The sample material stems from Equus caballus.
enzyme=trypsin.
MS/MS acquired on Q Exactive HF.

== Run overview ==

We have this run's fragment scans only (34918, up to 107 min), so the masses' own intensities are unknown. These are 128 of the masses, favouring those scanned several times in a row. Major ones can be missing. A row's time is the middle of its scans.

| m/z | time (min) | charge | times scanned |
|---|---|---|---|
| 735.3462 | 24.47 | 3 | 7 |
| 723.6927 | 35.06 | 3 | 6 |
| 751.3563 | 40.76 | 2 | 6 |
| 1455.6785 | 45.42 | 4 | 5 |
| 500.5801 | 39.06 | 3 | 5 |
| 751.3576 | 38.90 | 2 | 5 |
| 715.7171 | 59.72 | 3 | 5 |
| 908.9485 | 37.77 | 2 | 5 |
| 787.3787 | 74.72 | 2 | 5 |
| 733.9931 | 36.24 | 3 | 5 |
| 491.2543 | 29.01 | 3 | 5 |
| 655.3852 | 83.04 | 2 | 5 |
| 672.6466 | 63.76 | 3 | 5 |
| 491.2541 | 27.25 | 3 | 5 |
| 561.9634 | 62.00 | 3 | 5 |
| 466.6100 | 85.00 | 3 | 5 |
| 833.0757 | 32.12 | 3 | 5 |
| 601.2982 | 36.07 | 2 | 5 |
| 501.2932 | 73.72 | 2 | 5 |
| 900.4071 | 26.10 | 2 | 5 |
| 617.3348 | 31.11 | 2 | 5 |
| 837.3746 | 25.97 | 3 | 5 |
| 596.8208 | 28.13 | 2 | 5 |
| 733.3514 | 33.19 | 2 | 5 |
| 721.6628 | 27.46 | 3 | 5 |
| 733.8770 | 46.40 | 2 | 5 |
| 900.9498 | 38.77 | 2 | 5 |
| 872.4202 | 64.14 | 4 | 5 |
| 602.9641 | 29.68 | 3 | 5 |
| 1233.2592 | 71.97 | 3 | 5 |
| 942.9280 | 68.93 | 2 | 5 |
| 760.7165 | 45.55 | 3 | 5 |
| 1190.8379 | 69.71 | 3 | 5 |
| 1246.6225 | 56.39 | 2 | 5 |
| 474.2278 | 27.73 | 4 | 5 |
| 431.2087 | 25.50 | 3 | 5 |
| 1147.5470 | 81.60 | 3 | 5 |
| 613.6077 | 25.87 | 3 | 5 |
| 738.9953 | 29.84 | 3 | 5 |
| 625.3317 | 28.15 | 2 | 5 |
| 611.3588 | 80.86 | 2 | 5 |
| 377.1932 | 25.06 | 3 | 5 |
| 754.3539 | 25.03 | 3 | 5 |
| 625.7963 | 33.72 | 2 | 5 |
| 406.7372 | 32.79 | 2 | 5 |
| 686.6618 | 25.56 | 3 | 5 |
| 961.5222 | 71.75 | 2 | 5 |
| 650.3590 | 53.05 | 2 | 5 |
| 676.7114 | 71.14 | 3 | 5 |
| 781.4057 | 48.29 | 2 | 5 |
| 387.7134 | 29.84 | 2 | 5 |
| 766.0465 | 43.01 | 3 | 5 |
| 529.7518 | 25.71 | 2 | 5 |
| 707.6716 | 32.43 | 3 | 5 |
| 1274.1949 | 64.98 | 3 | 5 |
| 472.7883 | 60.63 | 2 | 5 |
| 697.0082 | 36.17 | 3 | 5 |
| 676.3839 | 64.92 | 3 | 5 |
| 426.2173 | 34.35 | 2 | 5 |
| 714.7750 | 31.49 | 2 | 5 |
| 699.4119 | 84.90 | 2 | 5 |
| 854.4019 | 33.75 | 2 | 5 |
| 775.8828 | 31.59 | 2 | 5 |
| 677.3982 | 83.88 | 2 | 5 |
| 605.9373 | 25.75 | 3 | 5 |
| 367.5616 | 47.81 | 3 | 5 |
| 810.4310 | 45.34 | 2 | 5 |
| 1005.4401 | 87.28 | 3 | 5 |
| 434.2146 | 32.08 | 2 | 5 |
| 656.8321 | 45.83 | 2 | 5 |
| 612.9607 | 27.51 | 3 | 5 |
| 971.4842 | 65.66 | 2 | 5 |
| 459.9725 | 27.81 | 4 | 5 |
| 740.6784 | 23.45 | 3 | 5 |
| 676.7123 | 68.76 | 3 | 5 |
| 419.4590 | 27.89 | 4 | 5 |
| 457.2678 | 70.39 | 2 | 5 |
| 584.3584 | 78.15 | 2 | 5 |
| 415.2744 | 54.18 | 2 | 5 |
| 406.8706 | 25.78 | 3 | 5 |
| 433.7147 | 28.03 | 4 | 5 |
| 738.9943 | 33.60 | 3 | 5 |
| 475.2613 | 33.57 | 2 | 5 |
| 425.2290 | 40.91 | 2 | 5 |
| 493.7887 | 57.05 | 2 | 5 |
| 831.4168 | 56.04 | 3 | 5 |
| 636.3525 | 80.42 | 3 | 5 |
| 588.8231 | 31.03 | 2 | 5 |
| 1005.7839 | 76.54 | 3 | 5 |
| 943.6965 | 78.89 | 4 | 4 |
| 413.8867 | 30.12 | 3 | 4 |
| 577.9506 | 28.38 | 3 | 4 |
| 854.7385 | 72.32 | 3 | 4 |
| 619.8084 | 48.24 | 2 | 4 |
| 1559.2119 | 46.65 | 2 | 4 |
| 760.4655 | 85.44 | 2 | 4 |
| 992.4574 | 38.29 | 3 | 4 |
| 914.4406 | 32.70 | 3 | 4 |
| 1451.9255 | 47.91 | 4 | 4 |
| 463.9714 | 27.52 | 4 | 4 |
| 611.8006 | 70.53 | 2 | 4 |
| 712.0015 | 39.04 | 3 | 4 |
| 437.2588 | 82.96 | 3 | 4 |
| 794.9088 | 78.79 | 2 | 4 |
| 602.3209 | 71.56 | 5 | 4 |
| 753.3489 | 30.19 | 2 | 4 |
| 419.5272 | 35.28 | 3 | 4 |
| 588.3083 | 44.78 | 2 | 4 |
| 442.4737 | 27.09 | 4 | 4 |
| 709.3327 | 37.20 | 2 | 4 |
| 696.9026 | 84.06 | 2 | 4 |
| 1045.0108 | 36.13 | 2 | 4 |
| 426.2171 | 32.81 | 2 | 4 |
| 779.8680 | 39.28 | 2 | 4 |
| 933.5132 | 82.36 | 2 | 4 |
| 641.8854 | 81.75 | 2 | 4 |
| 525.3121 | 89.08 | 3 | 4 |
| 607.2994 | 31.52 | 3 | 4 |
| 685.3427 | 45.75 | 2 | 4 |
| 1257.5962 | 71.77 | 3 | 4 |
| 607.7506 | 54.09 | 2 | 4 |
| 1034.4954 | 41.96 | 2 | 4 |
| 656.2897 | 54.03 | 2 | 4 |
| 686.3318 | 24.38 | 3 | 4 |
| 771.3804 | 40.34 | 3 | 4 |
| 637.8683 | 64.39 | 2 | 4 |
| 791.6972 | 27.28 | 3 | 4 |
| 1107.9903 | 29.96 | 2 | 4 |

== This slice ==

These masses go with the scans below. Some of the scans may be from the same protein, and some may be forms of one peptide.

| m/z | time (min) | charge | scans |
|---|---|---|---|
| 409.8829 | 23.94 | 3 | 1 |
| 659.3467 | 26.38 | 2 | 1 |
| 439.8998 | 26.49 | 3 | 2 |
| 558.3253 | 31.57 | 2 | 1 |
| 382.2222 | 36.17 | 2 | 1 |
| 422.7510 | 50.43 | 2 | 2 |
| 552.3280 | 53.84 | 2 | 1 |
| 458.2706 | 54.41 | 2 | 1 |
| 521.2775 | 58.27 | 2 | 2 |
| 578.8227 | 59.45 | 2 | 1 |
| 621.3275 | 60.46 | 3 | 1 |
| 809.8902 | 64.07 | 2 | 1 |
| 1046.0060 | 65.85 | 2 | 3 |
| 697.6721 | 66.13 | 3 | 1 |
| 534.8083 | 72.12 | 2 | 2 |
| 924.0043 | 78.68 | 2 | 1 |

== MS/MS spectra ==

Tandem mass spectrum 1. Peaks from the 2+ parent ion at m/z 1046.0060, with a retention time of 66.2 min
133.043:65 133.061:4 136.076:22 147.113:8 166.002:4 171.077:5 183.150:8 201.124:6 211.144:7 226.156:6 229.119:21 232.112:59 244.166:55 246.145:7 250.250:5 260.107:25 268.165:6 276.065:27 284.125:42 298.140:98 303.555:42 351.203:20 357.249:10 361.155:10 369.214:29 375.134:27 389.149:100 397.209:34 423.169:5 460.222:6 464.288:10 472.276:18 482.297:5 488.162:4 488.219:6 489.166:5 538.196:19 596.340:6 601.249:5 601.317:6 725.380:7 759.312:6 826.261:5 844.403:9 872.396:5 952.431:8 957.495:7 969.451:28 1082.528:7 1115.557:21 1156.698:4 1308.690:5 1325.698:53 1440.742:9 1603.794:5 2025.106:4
Proposed peptide: IN(deam)C(cam)VYDPLGTINEEDLPK [98%]
Source protein: Olfactomedin like 1 (OLFML1, F6QLR9)
Annotated peaks:
- y1, 147.113
- y2, 244.166
- y3, 357.249
- y4, 472.276
- y5, 601.317
- y7, 844.403
- y8, 957.495
- y10, 1115.557
- y12, 1325.698
- y13, 1440.742
- y14, 1603.794
- b2, 229.119
- b3, 389.149
- b4, 488.219
- y2-H2O, 226.156
- y12-NH3, 1308.690
- a2, 201.124
- a3, 361.155
- a4, 460.222
- int(PLG), 268.165
- int(PLGT), 369.214
- int(N(deam)C(cam)V), 375.134
- int(C(cam)VY), 423.169
- int(PLGTI), 482.297
- int(NEED), 488.162
- int(N(deam)C(cam)VY), 538.196
- int(PLGTIN), 596.340
- imm C(cam), 133.043
- imm Y, 136.076

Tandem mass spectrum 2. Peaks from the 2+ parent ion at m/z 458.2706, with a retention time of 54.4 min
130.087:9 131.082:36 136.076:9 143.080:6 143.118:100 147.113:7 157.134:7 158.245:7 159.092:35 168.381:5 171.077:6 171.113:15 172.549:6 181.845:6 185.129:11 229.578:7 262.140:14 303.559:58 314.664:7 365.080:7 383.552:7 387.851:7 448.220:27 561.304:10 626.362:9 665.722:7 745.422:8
Proposed peptide: AVLALWDK [99%]
Source protein: Hemoglobin subunit beta (HBB, P02062) (or a close relative)
Annotated peaks:
- y1, 147.113
- y2, 262.140
- y3, 448.220
- y4, 561.304
- y6, 745.422
- b2, 171.113
- y1-NH3, 130.087
- a2, 143.118
- int(LA-CO), 157.134
- int(LA), 185.129
- imm W, 159.092

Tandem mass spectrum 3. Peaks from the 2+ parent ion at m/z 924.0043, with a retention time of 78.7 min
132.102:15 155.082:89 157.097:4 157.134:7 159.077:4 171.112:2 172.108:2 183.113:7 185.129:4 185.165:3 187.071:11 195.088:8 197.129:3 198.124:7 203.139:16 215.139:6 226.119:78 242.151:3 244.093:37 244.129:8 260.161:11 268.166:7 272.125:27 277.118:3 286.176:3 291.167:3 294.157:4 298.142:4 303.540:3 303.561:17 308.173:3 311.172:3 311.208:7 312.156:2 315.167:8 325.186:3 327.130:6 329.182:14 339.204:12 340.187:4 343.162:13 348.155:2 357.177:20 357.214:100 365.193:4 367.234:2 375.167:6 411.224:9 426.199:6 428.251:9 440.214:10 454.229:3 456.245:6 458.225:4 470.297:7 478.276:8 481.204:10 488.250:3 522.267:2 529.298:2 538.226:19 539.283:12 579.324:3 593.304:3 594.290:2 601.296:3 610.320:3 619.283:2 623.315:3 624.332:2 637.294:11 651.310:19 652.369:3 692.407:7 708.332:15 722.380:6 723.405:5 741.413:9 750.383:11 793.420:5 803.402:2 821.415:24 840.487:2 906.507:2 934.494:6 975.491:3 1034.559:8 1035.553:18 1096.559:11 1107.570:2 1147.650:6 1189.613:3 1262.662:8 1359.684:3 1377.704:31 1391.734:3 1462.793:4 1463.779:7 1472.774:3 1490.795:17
Proposed peptide: VGDALTLAVGHLDDLPGAL [99%]
Source protein: Hemoglobin subunit alpha (HBA, P01958) (or a close relative)
Annotated peaks:
- y1, 132.102
- y2, 203.139
- y3, 260.161
- y4, 357.214
- y5, 470.297
- b2, 157.097
- b3, 272.125
- b4, 343.162
- b5, 456.245
- b8, 741.413
- b9, 840.487
- b11, 1034.559
- b12, 1147.650
- b13, 1262.662
- b14, 1377.704
- b15, 1490.795
- y2-H2O, 185.129
- y3-H2O, 242.151
- y4-H2O, 339.204
- b6-H2O, 539.283
- b7-H2O, 652.369
- b8-H2O, 723.405
- b14-H2O, 1359.684
- b15-H2O, 1472.774
- a3, 244.129
- a4, 315.167
- a5, 428.251
- a15, 1462.793
- int(PGA), 226.119
- int(GDA), 244.093
- int(LPG), 268.166
- int(ALT), 286.176
- int(VGH), 294.157
- int(GHL), 308.173
- int(GDAL), 357.177
- int(AVGH), 365.193
- int(HLDD), 481.204

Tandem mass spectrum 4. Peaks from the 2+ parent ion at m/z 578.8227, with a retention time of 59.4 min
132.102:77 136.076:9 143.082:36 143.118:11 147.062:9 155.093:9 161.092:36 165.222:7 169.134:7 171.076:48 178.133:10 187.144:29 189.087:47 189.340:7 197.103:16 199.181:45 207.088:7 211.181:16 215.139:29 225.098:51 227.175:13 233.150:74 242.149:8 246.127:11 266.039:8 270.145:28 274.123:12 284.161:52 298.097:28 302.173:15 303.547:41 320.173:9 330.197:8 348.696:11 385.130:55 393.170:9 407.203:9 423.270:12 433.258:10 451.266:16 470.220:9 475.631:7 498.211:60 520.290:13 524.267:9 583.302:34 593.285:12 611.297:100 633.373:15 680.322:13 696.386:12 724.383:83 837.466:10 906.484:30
Proposed peptide: LLSHC(cam)LLSTL [99%]
Source protein: Hemoglobin subunit alpha (HBA, P01958) (or a close relative)
Annotated peaks:
- y1, 132.102
- y2, 233.150
- b2, 227.175
- b4, 451.266
- b5, 611.297
- b6, 724.383
- b7, 837.466
- y2-H2O, 215.139
- y3-H2O, 302.173
- b5-H2O, 593.285
- b8-H2O, 906.484
- a2, 199.181
- a4, 423.270
- a5, 583.302
- a6, 696.386
- int(SHC(cam)), 385.130
- int(LSHC(cam)), 498.211
- int(HC(cam)LL), 524.267

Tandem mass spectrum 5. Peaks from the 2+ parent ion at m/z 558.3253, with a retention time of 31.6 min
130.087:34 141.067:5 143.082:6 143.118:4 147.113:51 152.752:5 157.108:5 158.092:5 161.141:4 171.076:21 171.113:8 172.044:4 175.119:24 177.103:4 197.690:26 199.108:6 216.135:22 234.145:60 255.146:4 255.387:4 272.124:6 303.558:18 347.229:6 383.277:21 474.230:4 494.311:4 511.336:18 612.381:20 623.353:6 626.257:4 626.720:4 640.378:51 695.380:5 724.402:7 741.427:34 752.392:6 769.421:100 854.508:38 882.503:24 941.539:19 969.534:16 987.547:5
Proposed peptide: RLIQEELSK [99%]
Source protein: Collagen type XXII alpha 1 chain (COL22A1, A0A9L0TPS7)
Annotated peaks:
- y1, 147.113
- y2, 234.145
- y3, 347.229
- b3, 383.277
- b4, 511.336
- b5, 640.378
- b6, 769.421
- b7, 882.503
- b8, 969.534
- y1-NH3, 130.087
- y2-H2O, 216.135
- y8-H2O, 941.539
- b4-NH3, 494.311
- b5-NH3, 623.353
- b6-NH3, 752.392
- a5, 612.381
- a6, 741.427
- a7, 854.508

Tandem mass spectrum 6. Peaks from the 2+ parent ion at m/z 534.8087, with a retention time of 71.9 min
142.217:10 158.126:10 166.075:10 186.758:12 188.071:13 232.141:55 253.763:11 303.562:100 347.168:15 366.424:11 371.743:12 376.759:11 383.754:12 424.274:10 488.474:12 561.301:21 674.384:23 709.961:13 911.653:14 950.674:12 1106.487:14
Proposed peptide: (pyro)-QVAILLTDGR [90%]
Source protein: Collagen type XXII alpha 1 chain (COL22A1, A0A9L0TPS7)
Annotated peaks:
- y2, 232.141
- y3, 347.168
- y5, 561.301
- y6, 674.384

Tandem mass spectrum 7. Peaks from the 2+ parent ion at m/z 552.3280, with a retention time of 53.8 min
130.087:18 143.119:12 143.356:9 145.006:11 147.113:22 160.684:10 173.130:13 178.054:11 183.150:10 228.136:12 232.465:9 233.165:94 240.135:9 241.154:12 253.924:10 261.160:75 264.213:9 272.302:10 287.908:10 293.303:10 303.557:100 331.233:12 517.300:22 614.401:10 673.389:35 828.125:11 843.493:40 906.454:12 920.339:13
Proposed peptide: IFAVGVGEALK [99%]
Source protein: Collagen type XXII alpha 1 chain (COL22A1, A0A9L0TPS7)
Annotated peaks:
- y1, 147.113
- y3, 331.233
- y5, 517.300
- y7, 673.389
- y9, 843.493
- b2, 261.160
- y1-NH3, 130.087
- a2, 233.165
- int(AVG), 228.136

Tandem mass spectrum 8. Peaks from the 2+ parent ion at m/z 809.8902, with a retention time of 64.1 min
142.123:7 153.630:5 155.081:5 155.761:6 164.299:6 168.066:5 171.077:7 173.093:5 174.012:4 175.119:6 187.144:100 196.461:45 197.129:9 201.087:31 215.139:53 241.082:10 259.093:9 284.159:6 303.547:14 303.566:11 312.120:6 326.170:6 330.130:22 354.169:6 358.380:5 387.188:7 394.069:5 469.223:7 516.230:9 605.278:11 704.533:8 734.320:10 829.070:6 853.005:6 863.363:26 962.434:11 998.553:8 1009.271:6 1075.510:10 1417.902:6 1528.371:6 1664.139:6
Proposed peptide: TLAEELVQ(deam)EAEEEK [90%]
Source protein: Olfactomedin like 1 (OLFML1, F6QLR9)
Annotated peaks:
- y5, 605.278
- y6, 734.320
- y7, 863.363
- y8, 962.434
- y9, 1075.510
- b2, 215.139
- y3-H2O, 387.188
- y4-H2O, 516.230
- b2-H2O, 197.129
- a2, 187.144
- int(AE-CO), 173.093
- int(AE), 201.087
- int(EE-H2O), 241.082
- int(EE), 259.093
- int(AEE-H2O), 312.120
- int(AEE), 330.130

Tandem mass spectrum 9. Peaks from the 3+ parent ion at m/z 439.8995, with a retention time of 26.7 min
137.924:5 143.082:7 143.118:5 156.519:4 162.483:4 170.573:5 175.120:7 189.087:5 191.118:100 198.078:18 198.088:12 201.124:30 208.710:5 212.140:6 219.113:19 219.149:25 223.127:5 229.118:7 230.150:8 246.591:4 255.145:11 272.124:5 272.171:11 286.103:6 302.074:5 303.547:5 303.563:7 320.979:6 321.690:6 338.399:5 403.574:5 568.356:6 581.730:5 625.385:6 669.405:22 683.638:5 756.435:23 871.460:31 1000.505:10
Proposed peptide: AFVEDSTKPAPR [99%]
Source protein: Olfactomedin like 1 (OLFML1, F6QLR9)
Annotated peaks:
- y1, 175.120
- y2, 272.171
- y5, 568.356
- y6, 669.405
- y7, 756.435
- y8, 871.460
- y9, 1000.505
- b2, 219.113
- y2-NH3, 255.145
- a2, 191.118
- int(ST), 189.087
- int(VE-CO), 201.124
- int(TK-H2O), 212.140
- int(VE), 229.118
- int(TK), 230.150

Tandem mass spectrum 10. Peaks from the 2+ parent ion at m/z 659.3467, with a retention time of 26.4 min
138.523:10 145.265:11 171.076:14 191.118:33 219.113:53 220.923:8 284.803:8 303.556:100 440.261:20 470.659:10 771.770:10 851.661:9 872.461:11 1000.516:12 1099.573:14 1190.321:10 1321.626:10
Proposed peptide: AFVEDSTKPAPR [85%]
Source protein: Olfactomedin like 1 (OLFML1, F6QLR9)
Annotated peaks:
- y4, 440.261
- y9, 1000.516
- y10, 1099.573
- b2, 219.113
- a2, 191.118

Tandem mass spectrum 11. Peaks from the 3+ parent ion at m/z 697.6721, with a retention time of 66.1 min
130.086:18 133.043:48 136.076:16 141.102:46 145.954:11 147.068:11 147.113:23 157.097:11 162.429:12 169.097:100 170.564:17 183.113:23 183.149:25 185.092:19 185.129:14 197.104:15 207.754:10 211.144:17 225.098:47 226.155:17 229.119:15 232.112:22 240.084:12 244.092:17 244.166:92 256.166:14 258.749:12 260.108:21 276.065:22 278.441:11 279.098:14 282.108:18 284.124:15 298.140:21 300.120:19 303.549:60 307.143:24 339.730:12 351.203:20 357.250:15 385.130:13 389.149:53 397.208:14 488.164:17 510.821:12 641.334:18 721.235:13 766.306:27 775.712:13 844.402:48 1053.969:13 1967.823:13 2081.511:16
The same neutral mass as scan 1, in a different charge state and at about the same time. Recurring here: that scan's b2, b3, y1, y2, y3 and y7.
Proposed peptide: IN(deam)C(cam)VYDPLGTINEEDLPK [90%]
Source protein: Olfactomedin like 1 (OLFML1, F6QLR9)
Annotated peaks:
- y1, 147.113
- y2, 244.166
- y3, 357.250
- y7, 844.402
- b2, 229.119
- b3, 389.149
- b6, 766.306
- y1-NH3, 130.086
- y2-H2O, 226.155
- int(NEED), 488.164
- imm C(cam), 133.043
- imm Y, 136.076

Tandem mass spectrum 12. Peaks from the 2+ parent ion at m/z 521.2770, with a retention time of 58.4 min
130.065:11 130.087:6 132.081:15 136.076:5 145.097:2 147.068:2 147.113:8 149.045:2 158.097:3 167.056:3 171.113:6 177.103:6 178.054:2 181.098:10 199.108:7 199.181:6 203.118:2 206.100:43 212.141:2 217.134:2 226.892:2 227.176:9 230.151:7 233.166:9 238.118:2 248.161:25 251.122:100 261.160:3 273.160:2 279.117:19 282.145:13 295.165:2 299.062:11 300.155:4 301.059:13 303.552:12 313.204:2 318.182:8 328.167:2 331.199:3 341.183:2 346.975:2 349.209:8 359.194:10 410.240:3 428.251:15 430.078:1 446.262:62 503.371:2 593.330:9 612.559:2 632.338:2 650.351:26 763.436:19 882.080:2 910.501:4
Proposed peptide: MFLGFPTTK [99%]
Source protein: Hemoglobin subunit alpha (HBA, P01958) (or a close relative)
Annotated peaks:
- y1, 147.113
- y2, 248.161
- y3, 349.209
- y4, 446.262
- y5, 593.330
- y6, 650.351
- y7, 763.436
- y8, 910.501
- b2, 279.117
- y1-NH3, 130.087
- y2-H2O, 230.151
- y3-H2O, 331.199
- y4-H2O, 428.251
- y6-H2O, 632.338
- a2, 251.122
- int(LG), 171.113
- int(PT-H2O), 181.098
- int(PT), 199.108
- int(FL-CO), 233.166
- int(FL), 261.160
- int(PTT-H2O), 282.145
- int(PTT), 300.155
- int(FLG), 318.182

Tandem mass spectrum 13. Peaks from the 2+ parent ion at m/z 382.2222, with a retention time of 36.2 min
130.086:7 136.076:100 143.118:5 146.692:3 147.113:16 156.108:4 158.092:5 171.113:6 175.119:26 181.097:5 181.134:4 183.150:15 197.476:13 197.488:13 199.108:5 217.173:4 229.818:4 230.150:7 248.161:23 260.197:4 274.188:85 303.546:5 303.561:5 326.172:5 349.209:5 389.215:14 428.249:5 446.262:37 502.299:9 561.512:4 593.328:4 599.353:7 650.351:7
Relative to scan 12, the neutral mass is about 278.11 Da lighter. Recurring here: that scan's y1, y2, y3, y4, y5 and y6.
Proposed peptide: LGFPTTK [99%]
Source protein: Hemoglobin subunit alpha (HBA, P01958) (or a close relative)
Annotated peaks:
- y1, 147.113
- y2, 248.161
- y3, 349.209
- y4, 446.262
- y5, 593.328
- y6, 650.351
- b2, 171.113
- y1-NH3, 130.086
- y2-H2O, 230.150
- y4-H2O, 428.249
- a2, 143.118

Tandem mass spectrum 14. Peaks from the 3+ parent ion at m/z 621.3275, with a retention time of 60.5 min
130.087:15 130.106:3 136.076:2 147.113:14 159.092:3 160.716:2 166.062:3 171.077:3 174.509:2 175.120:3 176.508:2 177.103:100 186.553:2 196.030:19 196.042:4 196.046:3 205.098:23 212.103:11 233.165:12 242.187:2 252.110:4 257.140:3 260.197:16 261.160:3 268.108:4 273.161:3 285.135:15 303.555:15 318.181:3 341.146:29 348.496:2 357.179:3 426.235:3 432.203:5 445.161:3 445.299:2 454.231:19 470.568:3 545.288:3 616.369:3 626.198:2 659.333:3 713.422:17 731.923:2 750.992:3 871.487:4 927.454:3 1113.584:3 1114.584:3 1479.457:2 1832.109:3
Proposed peptide: GFLFFHNQGTPNEIIK [99%]
Source protein: Olfactomedin like 1 (OLFML1, F6QLR9)
Annotated peaks:
- y1, 147.113
- y2, 260.197
- y5, 616.369
- y6, 713.422
- y8, 871.487
- y10, 1113.584
- b2, 205.098
- b3, 318.181
- y1-NH3, 130.087
- y2-H2O, 242.187
- a2, 177.103
- int(PN), 212.103
- int(FL-CO), 233.165
- int(HN), 252.110
- int(FH-CO), 257.140
- int(FL), 261.160
- int(FH), 285.135
- int(PNE), 341.146
- int(NEI), 357.179
- int(FFH), 432.203
- int(PNEI), 454.231
- int(LFFH), 545.288
- y10 M+1, 1114.584

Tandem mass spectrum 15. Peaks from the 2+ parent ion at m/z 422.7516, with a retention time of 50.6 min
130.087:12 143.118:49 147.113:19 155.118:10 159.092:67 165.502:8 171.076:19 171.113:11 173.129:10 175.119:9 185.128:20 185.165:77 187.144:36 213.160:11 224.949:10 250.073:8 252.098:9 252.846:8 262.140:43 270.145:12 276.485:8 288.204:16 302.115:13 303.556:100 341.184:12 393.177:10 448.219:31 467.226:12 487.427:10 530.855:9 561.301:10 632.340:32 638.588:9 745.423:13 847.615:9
Compared with scan 2, this peptide measures about 71.04 Da lighter. Shared peaks include scan 2's y1, y2, y3, y4 and y6.
Proposed peptide: VLALWDK [99%]
Source protein: Hemoglobin subunit beta (HBB, P02062) (or a close relative)
Annotated peaks:
- y1, 147.113
- y2, 262.140
- y3, 448.219
- y4, 561.301
- y5, 632.340
- y6, 745.423
- b2, 213.160
- y1-NH3, 130.087
- a2, 185.165
- int(LA), 185.128
- int(WD), 302.115
- imm W, 159.092

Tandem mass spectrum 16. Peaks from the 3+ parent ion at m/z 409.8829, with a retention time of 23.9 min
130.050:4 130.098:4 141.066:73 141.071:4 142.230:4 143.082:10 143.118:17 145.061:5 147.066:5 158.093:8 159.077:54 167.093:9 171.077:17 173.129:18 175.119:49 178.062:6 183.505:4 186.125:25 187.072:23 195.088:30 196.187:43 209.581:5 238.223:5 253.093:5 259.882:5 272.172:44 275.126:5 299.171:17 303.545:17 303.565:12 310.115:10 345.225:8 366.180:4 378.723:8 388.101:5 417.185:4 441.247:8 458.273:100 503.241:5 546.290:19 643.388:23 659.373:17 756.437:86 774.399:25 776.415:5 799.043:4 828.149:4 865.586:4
Proposed peptide: GEDGLP(ox)GKP(ox)GLR [75%]
Source protein: Collagen type XXII alpha 1 chain (COL22A1, A0A9L0TPS7), if the peptide is right
Annotated peaks:
- y1, 175.119
- y3, 345.225
- y4, 458.273
- y6, 643.388
- y7, 756.437
- y7++, 378.723
- b2, 187.072
- y1-NH3, 158.093
- y4-NH3, 441.247
- a2, 159.077
- int(P(ox)G-CO), 143.082
- int(P(ox)G), 171.077
- int(GK), 186.125
- int(P(ox)GK), 299.171

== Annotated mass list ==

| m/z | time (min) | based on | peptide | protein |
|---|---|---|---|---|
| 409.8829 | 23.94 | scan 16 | GEDGLP(ox)GKP(ox)GLR (uncertain) | COL22A1, if the peptide is right |
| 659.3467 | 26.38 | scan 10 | AFVEDSTKPAPR | OLFML1 |
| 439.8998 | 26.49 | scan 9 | AFVEDSTKPAPR | OLFML1 |
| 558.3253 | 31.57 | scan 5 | RLIQEELSK | COL22A1 |
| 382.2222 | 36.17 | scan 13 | LGFPTTK | HBA (or a close relative) |
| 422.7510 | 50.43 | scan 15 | VLALWDK | HBB (or a close relative) |
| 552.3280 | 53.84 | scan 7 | IFAVGVGEALK | COL22A1 |
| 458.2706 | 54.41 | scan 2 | AVLALWDK | HBB (or a close relative) |
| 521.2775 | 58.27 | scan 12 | MFLGFPTTK | HBA (or a close relative) |
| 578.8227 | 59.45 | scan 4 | LLSHC(cam)LLSTL | HBA (or a close relative) |
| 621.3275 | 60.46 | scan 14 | GFLFFHNQGTPNEIIK | OLFML1 |
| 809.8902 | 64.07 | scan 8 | TLAEELVQ(deam)EAEEEK | OLFML1 |
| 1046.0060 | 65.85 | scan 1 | IN(deam)C(cam)VYDPLGTINEEDLPK | OLFML1 |
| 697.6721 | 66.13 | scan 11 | IN(deam)C(cam)VYDPLGTINEEDLPK | OLFML1 |
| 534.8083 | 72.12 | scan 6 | (pyro)-QVAILLTDGR | COL22A1 |
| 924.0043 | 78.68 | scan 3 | VGDALTLAVGHLDDLPGAL | HBA (or a close relative) |

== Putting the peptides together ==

- Scans 1, 8, 9, 10, 11 and 14: 4 peptides of Olfactomedin like 1 (OLFML1, F6QLR9). These scans cover residues 118-131, 207-218, 236-251 and 354-371 of its 415 residues.
- Scans 2 and 15: 2 peptides of Hemoglobin subunit beta (HBB, P02062). These scans cover residues 10-17 of its 146 residues.
- Scans 3, 4, 12 and 13: 4 peptides of Hemoglobin subunit alpha (HBA, P01958). These scans cover residues 33-41, 63-81 and 101-110 of its 142 residues.
- Scans 5, 6 and 7: 3 peptides of Collagen type XXII alpha 1 chain (COL22A1, A0A9L0TPS7). These scans cover residues 153-162, 181-191 and 1469-1477 of its 1629 residues. Scan 16 may belong here too.